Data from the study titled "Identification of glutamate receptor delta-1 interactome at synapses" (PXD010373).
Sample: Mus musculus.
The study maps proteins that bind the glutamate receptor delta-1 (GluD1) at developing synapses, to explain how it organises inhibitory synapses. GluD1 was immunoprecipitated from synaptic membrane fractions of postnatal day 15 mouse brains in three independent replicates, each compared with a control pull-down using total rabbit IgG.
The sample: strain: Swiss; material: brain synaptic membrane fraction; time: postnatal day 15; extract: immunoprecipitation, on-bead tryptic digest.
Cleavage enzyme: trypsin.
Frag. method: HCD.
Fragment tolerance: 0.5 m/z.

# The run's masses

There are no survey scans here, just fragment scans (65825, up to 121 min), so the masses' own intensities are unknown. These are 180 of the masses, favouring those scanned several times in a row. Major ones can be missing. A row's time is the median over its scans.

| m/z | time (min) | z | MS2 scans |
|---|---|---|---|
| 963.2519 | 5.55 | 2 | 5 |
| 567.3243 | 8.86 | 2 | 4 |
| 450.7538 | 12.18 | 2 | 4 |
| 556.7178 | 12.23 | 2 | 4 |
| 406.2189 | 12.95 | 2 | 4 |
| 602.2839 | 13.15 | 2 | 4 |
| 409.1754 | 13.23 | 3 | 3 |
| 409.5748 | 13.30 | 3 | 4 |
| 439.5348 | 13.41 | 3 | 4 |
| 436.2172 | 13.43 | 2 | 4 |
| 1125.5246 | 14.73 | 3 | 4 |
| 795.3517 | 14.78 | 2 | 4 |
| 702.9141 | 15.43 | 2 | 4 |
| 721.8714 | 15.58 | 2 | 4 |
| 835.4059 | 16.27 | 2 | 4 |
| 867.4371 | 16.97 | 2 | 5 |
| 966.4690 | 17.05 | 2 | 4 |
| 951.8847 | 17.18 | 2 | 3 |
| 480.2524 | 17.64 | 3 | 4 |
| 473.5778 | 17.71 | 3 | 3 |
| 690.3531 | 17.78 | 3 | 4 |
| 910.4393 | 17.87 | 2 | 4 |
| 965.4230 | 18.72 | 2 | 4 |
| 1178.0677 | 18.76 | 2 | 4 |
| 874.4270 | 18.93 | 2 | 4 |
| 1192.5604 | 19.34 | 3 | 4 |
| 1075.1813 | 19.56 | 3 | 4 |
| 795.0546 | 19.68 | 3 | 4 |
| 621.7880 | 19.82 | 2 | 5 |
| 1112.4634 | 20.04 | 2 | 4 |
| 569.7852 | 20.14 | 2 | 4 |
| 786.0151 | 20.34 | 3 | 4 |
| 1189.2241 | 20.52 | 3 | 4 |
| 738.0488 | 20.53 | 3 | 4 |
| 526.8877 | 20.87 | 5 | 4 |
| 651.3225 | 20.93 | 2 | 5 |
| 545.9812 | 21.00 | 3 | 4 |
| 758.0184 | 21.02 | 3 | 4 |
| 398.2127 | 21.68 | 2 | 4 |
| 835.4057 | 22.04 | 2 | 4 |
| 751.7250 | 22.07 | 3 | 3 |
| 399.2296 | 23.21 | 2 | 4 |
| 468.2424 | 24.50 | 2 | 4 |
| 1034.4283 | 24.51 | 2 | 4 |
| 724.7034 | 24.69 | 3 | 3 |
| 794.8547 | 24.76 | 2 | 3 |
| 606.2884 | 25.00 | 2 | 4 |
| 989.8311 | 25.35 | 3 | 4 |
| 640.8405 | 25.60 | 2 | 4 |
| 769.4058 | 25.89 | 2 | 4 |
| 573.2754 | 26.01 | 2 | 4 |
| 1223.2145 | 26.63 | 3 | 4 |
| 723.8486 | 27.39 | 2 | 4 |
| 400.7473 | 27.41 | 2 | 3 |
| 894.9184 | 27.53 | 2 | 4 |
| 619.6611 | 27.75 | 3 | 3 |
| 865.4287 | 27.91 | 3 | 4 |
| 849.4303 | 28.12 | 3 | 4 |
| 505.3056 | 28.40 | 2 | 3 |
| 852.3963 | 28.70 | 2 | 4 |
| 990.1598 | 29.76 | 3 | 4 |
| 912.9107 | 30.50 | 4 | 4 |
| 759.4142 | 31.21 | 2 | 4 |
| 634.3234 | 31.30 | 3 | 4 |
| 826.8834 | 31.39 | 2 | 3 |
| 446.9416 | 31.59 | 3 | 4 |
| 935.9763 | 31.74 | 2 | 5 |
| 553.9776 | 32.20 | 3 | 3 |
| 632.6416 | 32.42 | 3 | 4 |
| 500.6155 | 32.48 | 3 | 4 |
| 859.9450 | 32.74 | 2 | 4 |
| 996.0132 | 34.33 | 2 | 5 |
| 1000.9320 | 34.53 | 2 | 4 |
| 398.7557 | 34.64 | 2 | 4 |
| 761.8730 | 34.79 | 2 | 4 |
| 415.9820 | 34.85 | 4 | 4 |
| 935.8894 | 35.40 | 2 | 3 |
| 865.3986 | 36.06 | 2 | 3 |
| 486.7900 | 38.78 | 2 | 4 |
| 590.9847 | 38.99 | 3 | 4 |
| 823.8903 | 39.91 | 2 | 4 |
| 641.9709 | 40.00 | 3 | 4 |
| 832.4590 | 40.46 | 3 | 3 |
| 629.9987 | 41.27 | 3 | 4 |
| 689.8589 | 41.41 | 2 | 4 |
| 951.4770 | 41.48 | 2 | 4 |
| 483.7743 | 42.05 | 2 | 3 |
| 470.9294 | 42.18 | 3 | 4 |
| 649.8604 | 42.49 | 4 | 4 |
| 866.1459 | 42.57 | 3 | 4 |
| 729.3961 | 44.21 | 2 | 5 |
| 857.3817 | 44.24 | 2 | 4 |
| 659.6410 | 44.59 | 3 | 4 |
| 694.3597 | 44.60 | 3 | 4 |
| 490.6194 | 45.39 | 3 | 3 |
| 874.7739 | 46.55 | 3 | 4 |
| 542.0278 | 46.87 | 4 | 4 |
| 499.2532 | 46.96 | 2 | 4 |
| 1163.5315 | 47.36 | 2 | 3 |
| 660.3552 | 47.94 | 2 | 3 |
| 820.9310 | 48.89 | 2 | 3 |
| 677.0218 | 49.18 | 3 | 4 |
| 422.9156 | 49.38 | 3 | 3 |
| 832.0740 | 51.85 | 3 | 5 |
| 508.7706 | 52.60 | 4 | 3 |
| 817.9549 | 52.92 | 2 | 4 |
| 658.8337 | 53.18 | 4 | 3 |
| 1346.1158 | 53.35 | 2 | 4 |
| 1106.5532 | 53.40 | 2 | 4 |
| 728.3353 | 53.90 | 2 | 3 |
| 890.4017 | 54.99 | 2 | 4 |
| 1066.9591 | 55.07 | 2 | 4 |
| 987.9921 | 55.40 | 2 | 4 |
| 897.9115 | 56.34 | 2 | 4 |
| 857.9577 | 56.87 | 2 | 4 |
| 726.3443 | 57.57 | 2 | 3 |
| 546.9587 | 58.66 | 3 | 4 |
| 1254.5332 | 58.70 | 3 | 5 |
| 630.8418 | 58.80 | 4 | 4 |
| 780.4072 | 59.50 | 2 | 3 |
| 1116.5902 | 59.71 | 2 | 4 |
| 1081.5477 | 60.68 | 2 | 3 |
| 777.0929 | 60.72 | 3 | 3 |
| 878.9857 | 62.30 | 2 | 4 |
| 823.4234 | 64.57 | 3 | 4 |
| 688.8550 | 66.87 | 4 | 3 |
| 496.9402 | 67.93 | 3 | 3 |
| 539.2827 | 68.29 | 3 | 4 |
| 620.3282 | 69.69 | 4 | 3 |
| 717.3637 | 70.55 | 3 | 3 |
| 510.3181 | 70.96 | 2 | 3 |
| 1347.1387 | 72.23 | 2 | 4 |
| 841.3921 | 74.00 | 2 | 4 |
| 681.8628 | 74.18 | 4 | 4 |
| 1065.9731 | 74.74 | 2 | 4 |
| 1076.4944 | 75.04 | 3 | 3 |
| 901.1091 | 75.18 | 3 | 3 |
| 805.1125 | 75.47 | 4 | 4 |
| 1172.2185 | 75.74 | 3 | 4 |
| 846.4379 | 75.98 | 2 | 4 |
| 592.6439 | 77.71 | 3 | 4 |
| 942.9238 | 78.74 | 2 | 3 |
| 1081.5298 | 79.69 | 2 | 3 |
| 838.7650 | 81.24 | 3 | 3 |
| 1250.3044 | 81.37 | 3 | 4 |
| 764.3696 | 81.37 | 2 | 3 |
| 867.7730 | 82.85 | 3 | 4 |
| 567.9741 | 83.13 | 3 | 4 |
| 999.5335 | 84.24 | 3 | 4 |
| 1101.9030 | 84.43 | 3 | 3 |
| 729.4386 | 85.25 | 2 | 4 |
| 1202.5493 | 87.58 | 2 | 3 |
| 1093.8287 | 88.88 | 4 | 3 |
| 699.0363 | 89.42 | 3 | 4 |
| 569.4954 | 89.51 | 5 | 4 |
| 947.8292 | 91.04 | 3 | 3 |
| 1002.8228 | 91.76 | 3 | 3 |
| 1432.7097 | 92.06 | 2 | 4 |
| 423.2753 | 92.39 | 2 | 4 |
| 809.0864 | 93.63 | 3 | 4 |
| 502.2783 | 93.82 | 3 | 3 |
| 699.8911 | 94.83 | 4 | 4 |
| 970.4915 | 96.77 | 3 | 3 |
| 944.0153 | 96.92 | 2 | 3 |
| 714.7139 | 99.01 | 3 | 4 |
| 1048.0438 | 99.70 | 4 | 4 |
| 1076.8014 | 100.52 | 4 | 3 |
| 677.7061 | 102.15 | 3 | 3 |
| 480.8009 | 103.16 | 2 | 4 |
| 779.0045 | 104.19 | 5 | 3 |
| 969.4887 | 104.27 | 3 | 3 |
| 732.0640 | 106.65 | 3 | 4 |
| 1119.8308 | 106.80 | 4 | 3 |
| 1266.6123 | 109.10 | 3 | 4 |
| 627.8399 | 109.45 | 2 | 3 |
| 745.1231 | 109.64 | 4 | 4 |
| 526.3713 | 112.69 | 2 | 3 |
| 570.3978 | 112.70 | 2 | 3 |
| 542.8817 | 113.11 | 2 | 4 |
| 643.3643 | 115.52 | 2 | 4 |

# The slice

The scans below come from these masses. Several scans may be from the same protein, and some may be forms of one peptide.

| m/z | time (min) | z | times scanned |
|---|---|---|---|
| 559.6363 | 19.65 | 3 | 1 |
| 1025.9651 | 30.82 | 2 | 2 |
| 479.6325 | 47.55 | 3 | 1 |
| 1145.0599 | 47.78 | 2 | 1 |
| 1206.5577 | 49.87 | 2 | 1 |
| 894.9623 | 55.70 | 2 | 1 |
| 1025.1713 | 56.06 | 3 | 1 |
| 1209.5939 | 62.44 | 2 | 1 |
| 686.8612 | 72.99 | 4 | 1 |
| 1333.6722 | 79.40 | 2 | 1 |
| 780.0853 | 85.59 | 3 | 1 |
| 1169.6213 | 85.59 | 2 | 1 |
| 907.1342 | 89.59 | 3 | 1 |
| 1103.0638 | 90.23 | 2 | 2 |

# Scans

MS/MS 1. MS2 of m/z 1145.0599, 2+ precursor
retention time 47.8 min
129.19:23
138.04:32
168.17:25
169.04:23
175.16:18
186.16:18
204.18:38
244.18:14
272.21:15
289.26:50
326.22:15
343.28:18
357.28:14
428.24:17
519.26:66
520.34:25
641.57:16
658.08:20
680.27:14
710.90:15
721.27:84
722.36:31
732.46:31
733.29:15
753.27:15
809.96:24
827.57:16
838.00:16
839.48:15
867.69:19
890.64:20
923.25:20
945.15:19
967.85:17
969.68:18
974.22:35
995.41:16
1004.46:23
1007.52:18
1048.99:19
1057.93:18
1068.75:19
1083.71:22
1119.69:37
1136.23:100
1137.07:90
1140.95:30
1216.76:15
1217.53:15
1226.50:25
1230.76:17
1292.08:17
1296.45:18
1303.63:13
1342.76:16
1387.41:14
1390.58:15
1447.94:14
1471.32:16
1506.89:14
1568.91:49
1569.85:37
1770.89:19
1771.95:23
Best match: WRPSIGVQVETISDSDTENR [probable]
From: Disks large-associated protein 3 (Dlgap3, Q6PFD5)
Annotation: 1136.23: precursor-H2O^2; 721.27: y6; 519.26: y4; 289.26: y2; 1568.91: b14; 1569.85: b14 iso1; 974.22: y18^2; 722.36: y6 iso1; 520.34: y4 iso1; 1771.95: b16 iso1; 923.25: y8; 1770.89: b16; 175.16: y1; 343.28: b2; 272.21: y2-NH3; 326.22: b2-NH3; 680.27: b6-NH3

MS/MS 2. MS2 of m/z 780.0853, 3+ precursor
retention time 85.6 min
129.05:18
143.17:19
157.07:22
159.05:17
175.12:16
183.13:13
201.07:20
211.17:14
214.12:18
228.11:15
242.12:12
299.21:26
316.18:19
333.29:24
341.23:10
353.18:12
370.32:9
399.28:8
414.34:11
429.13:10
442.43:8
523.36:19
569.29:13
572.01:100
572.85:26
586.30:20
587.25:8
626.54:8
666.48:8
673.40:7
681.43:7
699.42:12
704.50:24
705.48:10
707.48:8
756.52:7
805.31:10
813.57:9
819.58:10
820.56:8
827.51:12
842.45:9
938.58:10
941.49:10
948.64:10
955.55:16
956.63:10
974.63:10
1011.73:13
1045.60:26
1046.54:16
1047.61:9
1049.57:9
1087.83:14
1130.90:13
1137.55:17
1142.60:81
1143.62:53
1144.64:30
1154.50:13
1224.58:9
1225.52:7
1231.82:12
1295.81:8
Best match: ISGQEAIQQLQPPEDGLFLVR [secure]
From: Megakaryocyte-associated tyrosine-protein kinase (Matk, P41242)
Annotation: 572.01: y10^2; 1142.60: y10; 1143.62: y10 iso1; 1045.60: y9; 704.50: y6; 586.30: b6; 201.07: b2; 523.36: y9^2; 955.55: b9; 175.12: y1; 1046.54: y9 iso1; 569.29: b6-NH3; 183.13: b2-H2O; 827.51: b8; 699.42: b7; 819.58: y7; 956.63: b9 iso1; 948.64: y8; 705.48: y6 iso1; 587.25: b6 iso1; 681.43: b7-H2O; 756.52: y13^2

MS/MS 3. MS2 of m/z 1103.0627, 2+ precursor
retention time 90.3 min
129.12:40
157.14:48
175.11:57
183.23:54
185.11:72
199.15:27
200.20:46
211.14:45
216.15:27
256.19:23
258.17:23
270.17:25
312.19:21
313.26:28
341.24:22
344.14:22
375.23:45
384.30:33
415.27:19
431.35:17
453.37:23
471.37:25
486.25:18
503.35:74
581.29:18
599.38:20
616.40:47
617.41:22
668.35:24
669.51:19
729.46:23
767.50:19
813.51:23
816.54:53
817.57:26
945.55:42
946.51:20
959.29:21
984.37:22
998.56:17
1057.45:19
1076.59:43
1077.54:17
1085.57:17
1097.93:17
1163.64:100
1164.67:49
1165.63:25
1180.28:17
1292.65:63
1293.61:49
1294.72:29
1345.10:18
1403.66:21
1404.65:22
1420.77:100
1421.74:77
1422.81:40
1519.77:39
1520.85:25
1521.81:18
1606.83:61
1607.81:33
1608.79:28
Best match: AIAQSQSVQESMESLLQSIR [secure]
From: Microtubule-actin cross-linking factor 1, isoforms 1/2/3/4 (Macf1, Q9QXZ0)
Annotation: 1420.77: y12; 1163.64: y10; 1421.74: y12 iso1; 503.35: y4; 185.11: b2; 1292.65: y11; 1606.83: y14; 175.11: y1; 816.54: y7; 1164.67: y10 iso1; 1293.61: y11 iso1; 157.14: a2 or y1-H2O; 616.40: y5; 375.23: y3; 1076.59: y9; 945.55: y8; 1519.77: y13; 384.30: b4; 1607.81: y14 iso1; 817.57: y7 iso1; 270.17: y2-H2O; 1520.85: y13 iso1; 471.37: b5; 668.35: b7-H2O; 729.46: y6; 453.37: b5-H2O; 256.19: b3; 1404.65: y12-NH3 iso1; 617.41: y5 iso1; 1403.66: y12-NH3; 946.51: y8 iso1; 599.38: b6; 767.50: b8-H2O; 486.25: y4-NH3; 581.29: b6-H2O; 1077.54: y9 iso1

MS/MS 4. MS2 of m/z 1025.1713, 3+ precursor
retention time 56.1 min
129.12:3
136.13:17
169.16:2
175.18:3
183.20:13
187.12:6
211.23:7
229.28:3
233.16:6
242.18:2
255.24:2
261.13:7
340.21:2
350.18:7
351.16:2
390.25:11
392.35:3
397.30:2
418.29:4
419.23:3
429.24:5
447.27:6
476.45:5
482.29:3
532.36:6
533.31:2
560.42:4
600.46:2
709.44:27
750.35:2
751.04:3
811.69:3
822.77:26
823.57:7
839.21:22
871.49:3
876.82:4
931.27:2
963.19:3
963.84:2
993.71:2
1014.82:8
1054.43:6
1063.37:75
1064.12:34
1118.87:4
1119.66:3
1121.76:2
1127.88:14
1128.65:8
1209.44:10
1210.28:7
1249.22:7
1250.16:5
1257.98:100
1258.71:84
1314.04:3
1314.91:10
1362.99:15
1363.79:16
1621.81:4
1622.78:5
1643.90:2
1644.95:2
Best match: EGYPLPYEPPATDGSPGPTPVPAPGPGSGRR [probable]
From: Disks large-associated protein 3 (Dlgap3, Q6PFD5)
Annotation: 1257.98: y26^2; 1063.37: y23^2; 709.44: y23^3; 822.77: y18^2; 839.21: y26^3; 136.13: imm(Y); 1362.99: y28^2; 1127.88: y24^2; 1209.44: y25^2; 1014.82: y22^2; 350.18: b3; 532.36: y5; 447.27: b4; 187.12: b2; 429.24: b4-H2O; 476.45: y10^2; 560.42: b5; 392.35: y8^2; 175.18: y1; 533.31: y5 iso1; 169.16: b2-H2O; 750.35: y16^2; 1644.95: y18 iso1; 351.16: b3 iso1; 1643.90: y18

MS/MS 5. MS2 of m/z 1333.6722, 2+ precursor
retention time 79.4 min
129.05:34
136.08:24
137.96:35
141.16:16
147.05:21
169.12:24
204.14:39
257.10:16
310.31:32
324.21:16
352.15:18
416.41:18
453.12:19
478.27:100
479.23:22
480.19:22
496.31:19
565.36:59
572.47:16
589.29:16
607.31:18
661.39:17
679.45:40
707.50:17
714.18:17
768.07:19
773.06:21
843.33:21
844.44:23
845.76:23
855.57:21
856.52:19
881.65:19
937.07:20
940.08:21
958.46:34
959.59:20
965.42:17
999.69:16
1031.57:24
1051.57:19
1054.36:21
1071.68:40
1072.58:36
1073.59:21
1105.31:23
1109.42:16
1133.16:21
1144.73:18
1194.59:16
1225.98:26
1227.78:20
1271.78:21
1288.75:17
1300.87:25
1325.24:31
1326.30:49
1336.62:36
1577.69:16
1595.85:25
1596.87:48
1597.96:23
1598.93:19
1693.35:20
Best match: TDGSFVVHDIPSGSYVVEVISPAYK [probable]
From: Endoplasmic reticulum membrane protein complex subunit 7 (Emc7, Q9EP72)
Annotation: 478.27: y4; 565.36: y5; 1071.68: b10; 129.05: y1-H2O; 958.46: b9; 310.31: y2; 1595.85: y15; 136.08: imm(Y); 479.23: y4 iso1; 843.33: b8; 147.05: y1; 959.59: b9 iso1; 1051.57: b20^2; 1144.73: y21-H2O^2; 607.31: b6; 661.39: y6-NH3; 589.29: b6-H2O; 257.10: b3-NH3

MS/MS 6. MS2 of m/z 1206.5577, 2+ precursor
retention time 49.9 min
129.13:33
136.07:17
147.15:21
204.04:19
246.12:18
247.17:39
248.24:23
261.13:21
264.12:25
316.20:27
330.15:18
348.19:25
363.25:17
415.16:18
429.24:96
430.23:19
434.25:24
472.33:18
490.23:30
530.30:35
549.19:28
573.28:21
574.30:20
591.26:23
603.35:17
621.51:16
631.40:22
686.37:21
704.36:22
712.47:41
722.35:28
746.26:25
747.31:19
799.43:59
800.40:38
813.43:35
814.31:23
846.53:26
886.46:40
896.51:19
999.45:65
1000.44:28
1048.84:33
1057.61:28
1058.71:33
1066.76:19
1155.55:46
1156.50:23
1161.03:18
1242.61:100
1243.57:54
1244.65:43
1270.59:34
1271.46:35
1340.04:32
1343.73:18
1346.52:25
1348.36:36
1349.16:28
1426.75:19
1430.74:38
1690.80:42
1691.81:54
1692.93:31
Best match: SSSLDMTPYSTPQMSPATTPANK [secure]
From: GTPase-activating protein and VPS9 domain-containing protein 1 (Gapvd1, Q6PAR5)
Annotation: 1242.61: y12; 429.24: y4; 999.45: y10-H2O; 799.43: y8; 1243.57: y12 iso1; 1691.81: y16 iso1; 1690.80: y16; 886.46: y9; 1430.74: y14; 800.40: y8 iso1; 530.30: y5; 129.13: y1-H2O; 490.23: b5; 722.35: b7; 704.36: b7-H2O; 631.40: y6; 573.28: y11^2; 261.13: y2; 147.15: y1; 896.51: y17^2; 430.23: y4 iso1; 1343.73: y13; 472.33: b5-H2O; 136.07: imm(Y); 603.35: b6-H2O

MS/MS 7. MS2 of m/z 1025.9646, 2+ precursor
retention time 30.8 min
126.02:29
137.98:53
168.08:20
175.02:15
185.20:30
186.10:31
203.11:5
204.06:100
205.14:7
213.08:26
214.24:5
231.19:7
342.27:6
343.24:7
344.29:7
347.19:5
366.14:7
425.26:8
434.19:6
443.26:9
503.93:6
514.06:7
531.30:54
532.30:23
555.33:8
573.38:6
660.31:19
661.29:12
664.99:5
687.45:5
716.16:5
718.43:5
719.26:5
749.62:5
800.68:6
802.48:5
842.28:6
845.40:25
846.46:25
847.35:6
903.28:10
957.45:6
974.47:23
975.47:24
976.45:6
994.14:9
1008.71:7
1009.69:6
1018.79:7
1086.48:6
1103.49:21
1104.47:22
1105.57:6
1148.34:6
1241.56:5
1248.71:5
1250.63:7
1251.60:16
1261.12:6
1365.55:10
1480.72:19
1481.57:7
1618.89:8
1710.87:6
Best match: VLETENNFEEGQ(+0.98)EPSATR [favoured]; else VLETENN(+0.98)FEEGQEPSATR [outside chance]; else VLETEN(+0.98)NFEEGQEPSATR [outside chance]
From: Microtubule-actin cross-linking factor 1, isoforms 1/2/3/4 (Macf1, Q9QXZ0)
Annotation, assuming the first: 531.30: y5; 185.20: a2; 213.08: b2; 846.46: y8; 975.47: y9; 532.30: y5 iso1; 1104.47: y10; 660.31: y6; 1251.60: y11; 175.02: y1; 1365.55: y12; 443.26: b4; 425.26: b4-H2O; 957.45: y9-H2O; 1086.48: y10-H2O; 342.27: b3; 1105.57: y10 iso1; 847.35: y8 iso1; 434.19: y4; 347.19: y3

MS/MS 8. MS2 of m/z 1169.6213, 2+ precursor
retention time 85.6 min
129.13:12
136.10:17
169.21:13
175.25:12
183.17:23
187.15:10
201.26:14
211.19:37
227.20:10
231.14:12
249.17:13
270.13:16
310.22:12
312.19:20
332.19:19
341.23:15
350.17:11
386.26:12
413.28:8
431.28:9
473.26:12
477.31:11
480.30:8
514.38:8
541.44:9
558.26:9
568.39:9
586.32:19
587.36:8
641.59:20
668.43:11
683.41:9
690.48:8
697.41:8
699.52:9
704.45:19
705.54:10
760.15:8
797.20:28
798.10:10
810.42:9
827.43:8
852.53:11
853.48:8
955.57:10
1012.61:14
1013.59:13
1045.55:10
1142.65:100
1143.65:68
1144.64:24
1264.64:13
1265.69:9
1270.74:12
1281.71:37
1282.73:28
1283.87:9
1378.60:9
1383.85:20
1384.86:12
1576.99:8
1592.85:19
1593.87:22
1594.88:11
Same neutral mass as scan 2, in a different charge state and at about the same time. Shared peaks include scan 2's b6, b7, b8, b9, y1, y6, y9 and y10.
Best match: ISGQEAIQQLQPPEDGLFLVR [secure]
From: Megakaryocyte-associated tyrosine-protein kinase (Matk, P41242)
Annotation: 1142.65: y10; 1143.65: y10 iso1; 183.17: b2-H2O; 1383.85: y12; 704.45: y6; 586.32: b6; 201.26: b2; 1270.74: y11; 1384.86: y12 iso1; 386.26: b4; 175.25: y1; 955.57: b9; 705.54: y6 iso1; 1045.55: y9; 810.42: b8-NH3; 558.26: a6; 568.39: b6-H2O; 699.52: b7; 587.36: b6 iso1; 827.43: b8

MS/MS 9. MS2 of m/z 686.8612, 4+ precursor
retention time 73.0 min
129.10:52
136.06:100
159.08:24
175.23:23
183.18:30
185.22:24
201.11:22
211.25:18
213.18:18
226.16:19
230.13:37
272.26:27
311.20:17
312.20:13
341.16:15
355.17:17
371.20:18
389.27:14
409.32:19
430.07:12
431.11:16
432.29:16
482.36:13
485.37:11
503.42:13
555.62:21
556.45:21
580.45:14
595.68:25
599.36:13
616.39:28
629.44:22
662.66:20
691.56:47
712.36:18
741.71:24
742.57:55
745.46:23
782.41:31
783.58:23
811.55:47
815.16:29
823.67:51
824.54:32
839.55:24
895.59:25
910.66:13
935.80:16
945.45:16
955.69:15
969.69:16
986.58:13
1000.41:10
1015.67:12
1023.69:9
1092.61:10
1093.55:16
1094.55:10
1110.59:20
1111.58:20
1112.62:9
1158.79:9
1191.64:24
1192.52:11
Best match: LNTSEALQELYTGTISQISSAKHPR [secure]
From: Microtubule-actin cross-linking factor 1, isoforms 1/2/3/4 (Macf1, Q9QXZ0)
Annotation: 136.06: imm(Y); 823.67: y15^2; 691.56: y13^2; 782.41: y7; 616.39: b6; 272.26: y2; 895.59: y8; 839.55: b8-H2O; 175.23: y1; 1110.59: y10; 409.32: y3; 311.20: b3-H2O; 986.58: b9; 599.36: b6-NH3; 1023.69: y9

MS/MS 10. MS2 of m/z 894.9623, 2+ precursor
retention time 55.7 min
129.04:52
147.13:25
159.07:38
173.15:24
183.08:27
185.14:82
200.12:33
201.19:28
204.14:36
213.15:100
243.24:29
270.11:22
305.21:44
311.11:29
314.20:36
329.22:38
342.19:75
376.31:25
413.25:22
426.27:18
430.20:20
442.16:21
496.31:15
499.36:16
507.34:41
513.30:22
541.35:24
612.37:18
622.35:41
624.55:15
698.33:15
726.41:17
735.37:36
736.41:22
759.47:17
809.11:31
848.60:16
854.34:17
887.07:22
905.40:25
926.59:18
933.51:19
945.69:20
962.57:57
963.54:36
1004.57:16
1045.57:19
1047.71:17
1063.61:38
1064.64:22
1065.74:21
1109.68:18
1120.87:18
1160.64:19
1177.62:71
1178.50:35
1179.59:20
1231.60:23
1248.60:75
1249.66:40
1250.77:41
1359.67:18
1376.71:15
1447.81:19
Best match: VLEAQANTGGIIDMATGK [secure]
From: Microtubule-actin cross-linking factor 1, isoforms 1/2/3/4 (Macf1, Q9QXZ0)
Annotation: 213.15: b2; 185.14: a2; 342.19: b3; 1248.60: y13; 1177.62: y12; 962.57: y10; 129.04: y1-H2O; 305.21: y3; 507.34: y5; 622.35: y6; 1249.66: y13 iso1; 1063.61: y11; 204.14: y2; 735.37: y7; 963.54: y10 iso1; 314.20: a3; 1178.50: y12 iso1; 905.40: y9; 376.31: y4; 147.13: y1; 541.35: b5; 1231.60: y13-NH3; 1064.64: y11 iso1; 736.41: y7 iso1; 413.25: b4; 513.30: a5; 1160.64: y12-NH3; 1045.57: y11-H2O; 1447.81: y15; 1359.67: y14-NH3; 612.37: b6; 726.41: b7; 848.60: y8; 1376.71: y14; 698.33: a7

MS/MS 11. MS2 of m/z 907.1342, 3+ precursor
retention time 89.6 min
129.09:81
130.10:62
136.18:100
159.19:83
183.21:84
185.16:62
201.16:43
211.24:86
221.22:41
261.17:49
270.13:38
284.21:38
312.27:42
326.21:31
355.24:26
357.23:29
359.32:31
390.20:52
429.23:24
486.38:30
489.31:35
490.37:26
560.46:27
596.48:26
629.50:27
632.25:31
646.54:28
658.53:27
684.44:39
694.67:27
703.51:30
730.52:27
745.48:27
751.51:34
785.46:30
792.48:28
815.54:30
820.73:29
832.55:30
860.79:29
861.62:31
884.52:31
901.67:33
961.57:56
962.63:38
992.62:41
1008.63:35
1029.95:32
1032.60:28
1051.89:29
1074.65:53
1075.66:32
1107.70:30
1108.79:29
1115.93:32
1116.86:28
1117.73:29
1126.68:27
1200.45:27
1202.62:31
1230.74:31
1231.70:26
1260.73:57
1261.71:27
Best match: MEEVQKEASSVLQWLESKEEVLK [secure]
From: Microtubule-actin cross-linking factor 1, isoforms 1/2/3/4 (Macf1, Q9QXZ0)
Annotation: 159.19: imm(W); 1260.73: y10; 961.57: y8; 1074.65: y9; 390.20: b3; 261.17: b2; 962.63: y8 iso1; 489.31: b4; 751.51: y12^2; 1075.66: y9 iso1; 359.32: y3; 832.55: y7; 815.54: y7-NH3; 1051.89: b18^2 or y18^2; 820.73: y21^3 or b21^3; 1032.60: b9; 730.52: b13^2; 745.48: y6; 560.46: b10^2; 1261.71: y10 iso1

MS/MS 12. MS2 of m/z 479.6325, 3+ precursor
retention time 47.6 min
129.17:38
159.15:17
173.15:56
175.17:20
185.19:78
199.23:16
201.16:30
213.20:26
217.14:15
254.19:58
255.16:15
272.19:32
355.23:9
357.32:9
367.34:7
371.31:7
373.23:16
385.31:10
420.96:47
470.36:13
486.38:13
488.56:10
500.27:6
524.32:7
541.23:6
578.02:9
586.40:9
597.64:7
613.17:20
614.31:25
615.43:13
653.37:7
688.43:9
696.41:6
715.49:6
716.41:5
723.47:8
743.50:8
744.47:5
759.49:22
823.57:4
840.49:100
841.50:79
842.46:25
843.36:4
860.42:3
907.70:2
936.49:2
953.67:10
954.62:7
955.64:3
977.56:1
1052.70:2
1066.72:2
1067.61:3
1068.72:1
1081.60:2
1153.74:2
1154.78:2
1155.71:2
Best match: VLASLLPEKLPTR [secure]
From: Microtubule-actin cross-linking factor 1, isoforms 1/2/3/4 (Macf1, Q9QXZ0)
Annotation: 840.49: y7; 185.19: a2; 420.96: y7^2; 213.20: b2; 614.31: y5; 175.17: y1; 613.17: y11^2; 373.23: y3; 615.43: y5 iso1; 486.38: y4; 953.67: y8; 385.31: y10^3; 355.23: y3-H2O; 743.50: y6; 954.62: y8 iso1; 371.31: b4; 823.57: b8; 1066.72: y9; 1153.74: y10

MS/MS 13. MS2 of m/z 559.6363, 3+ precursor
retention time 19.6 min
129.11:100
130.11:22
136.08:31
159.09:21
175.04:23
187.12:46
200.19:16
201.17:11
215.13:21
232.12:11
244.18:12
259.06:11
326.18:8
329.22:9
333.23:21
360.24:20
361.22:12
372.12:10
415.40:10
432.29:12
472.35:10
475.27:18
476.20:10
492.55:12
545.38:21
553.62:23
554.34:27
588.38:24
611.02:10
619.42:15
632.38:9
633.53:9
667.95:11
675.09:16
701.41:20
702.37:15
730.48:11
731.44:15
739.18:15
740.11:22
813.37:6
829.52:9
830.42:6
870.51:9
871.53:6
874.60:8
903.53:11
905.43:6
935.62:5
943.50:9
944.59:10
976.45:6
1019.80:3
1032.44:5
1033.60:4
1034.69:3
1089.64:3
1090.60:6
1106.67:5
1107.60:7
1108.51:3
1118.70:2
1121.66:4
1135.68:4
Best match: AKEEIYNQLLDKGR [secure]
From: Microtubule-actin cross-linking factor 1, isoforms 1/2/3/4 (Macf1, Q9QXZ0)
Annotation: 136.08: imm(Y); 588.38: y5; 175.04: y1; 215.13: y2-NH3; 360.24: y3; 701.41: y6; 475.27: y4; 200.19: b2; 675.09: y11^2; 232.12: y2; 730.48: y12-H2O^2; 472.35: y8^2; 415.40: y7^2; 329.22: b3; 829.52: y7; 943.50: y8; 976.45: b8; 1106.67: y9; 1089.64: b9

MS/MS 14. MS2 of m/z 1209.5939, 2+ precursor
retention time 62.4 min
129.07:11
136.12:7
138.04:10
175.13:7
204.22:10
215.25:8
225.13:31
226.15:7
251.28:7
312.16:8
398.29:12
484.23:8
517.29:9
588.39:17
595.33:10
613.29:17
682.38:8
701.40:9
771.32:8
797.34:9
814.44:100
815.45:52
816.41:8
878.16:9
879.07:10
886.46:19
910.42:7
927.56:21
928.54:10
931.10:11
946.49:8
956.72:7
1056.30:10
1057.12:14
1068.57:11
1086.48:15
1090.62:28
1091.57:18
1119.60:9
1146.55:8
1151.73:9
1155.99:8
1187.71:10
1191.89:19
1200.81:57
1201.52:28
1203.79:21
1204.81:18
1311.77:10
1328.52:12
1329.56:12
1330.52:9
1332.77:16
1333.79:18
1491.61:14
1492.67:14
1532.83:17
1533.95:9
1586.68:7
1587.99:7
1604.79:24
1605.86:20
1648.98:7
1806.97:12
Best match: HSSATESADSIEIYIPEAQTRL [secure]
From: Disks large-associated protein 3 (Dlgap3, Q6PFD5)
Annotation: 814.44: y7; 1200.81: precursor-H2O^2; 815.45: y7 iso1; 225.13: b2; 1090.62: y9; 1604.79: b15; 927.56: y8; 1203.79: y10; 1605.86: b15 iso1; 886.46: b9; 1204.81: y10 iso1; 1091.57: y9 iso1; 588.39: y5; 1532.83: y13; 613.29: b6; 1332.77: y11; 1086.48: b11; 1491.61: b14; 1492.67: b14 iso1; 1328.52: b13; 1329.56: b13 iso1; 1068.57: b11-H2O; 595.33: b6-H2O; 928.54: y8 iso1; 1533.95: y13 iso1; 517.29: y4; 682.38: b7-H2O; 312.16: b3; 771.32: b8; 484.23: b5; 1586.68: b15-H2O; 910.42: y8-NH3; 136.12: imm(Y)

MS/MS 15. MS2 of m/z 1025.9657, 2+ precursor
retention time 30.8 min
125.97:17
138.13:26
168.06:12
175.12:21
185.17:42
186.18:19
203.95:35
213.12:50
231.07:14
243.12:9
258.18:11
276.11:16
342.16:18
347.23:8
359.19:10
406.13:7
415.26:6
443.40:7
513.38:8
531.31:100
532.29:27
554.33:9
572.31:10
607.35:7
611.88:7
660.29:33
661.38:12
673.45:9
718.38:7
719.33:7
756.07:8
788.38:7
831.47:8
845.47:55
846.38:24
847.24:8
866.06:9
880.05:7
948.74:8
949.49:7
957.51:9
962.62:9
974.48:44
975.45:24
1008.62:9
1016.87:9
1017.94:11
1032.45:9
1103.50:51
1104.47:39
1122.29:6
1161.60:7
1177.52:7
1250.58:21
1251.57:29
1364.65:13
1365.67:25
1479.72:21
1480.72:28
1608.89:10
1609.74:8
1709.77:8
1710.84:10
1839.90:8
Best match: VLETEN(+0.98)NFEEGQEPSATR [uncertain]; else VLETENN(+0.98)FEEGQEPSATR [outside chance]
From: Microtubule-actin cross-linking factor 1, isoforms 1/2/3/4 (Macf1, Q9QXZ0)
Annotation, assuming the first: 531.31: y5; 845.47: y8; 1103.50: y10; 213.12: b2; 974.48: y9; 185.17: a2; 1104.47: y10 iso1; 660.29: y6; 532.29: y5 iso1; 846.38: y8 iso1; 975.45: y9 iso1; 175.12: y1; 1479.72: y13; 1250.58: y11; 342.16: b3; 276.11: y2; 1364.65: y12; 661.38: y6 iso1; 258.18: y2-H2O; 1017.94: precursor-NH3^2; 572.31: b5; 1710.84: y15 iso1; 1016.87: precursor-H2O^2; 554.33: b5-H2O; 957.51: y9-NH3; 347.23: y3; 1709.77: y15; 513.38: y5-H2O; 788.38: y7; 443.40: b4; 415.26: a4

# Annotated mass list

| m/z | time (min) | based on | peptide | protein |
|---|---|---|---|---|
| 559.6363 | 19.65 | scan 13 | AKEEIYNQLLDKGR | Macf1 |
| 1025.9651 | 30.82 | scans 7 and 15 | VLETENNFEEGQ(+0.98)EPSATR (site uncertain) | Macf1 |
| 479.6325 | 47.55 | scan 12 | VLASLLPEKLPTR | Macf1 |
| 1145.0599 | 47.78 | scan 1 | WRPSIGVQVETISDSDTENR | Dlgap3 |
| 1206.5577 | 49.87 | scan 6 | SSSLDMTPYSTPQMSPATTPANK | Gapvd1 |
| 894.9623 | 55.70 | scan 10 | VLEAQANTGGIIDMATGK | Macf1 |
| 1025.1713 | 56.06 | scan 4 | EGYPLPYEPPATDGSPGPTPVPAPGPGSGRR | Dlgap3 |
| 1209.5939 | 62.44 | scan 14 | HSSATESADSIEIYIPEAQTRL | Dlgap3 |
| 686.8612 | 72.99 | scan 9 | LNTSEALQELYTGTISQISSAKHPR | Macf1 |
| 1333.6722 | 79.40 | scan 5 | TDGSFVVHDIPSGSYVVEVISPAYK | Emc7 |
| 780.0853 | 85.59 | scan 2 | ISGQEAIQQLQPPEDGLFLVR | Matk |
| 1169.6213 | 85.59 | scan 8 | ISGQEAIQQLQPPEDGLFLVR | Matk |
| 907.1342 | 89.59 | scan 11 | MEEVQKEASSVLQWLESKEEVLK | Macf1 |
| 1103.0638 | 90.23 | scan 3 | AIAQSQSVQESMESLLQSIR | Macf1 |

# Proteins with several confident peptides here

- Scans 1, 4 and 14: 3 peptides of Disks large-associated protein 3 (Dlgap3, Q6PFD5). These scans cover residues 629-648, 739-769 and 956-977 of its 977 residues.
- Scans 3, 7, 9, 10, 11, 12, 13 and 15: 7 peptides of Microtubule-actin cross-linking factor 1, isoforms 1/2/3/4 (Macf1, Q9QXZ0). These scans cover residues 2018-2042, 2673-2690, 3232-3244, 3911-3928, 4072-4091, 4429-4451 and 6340-6353 of its 7354 residues.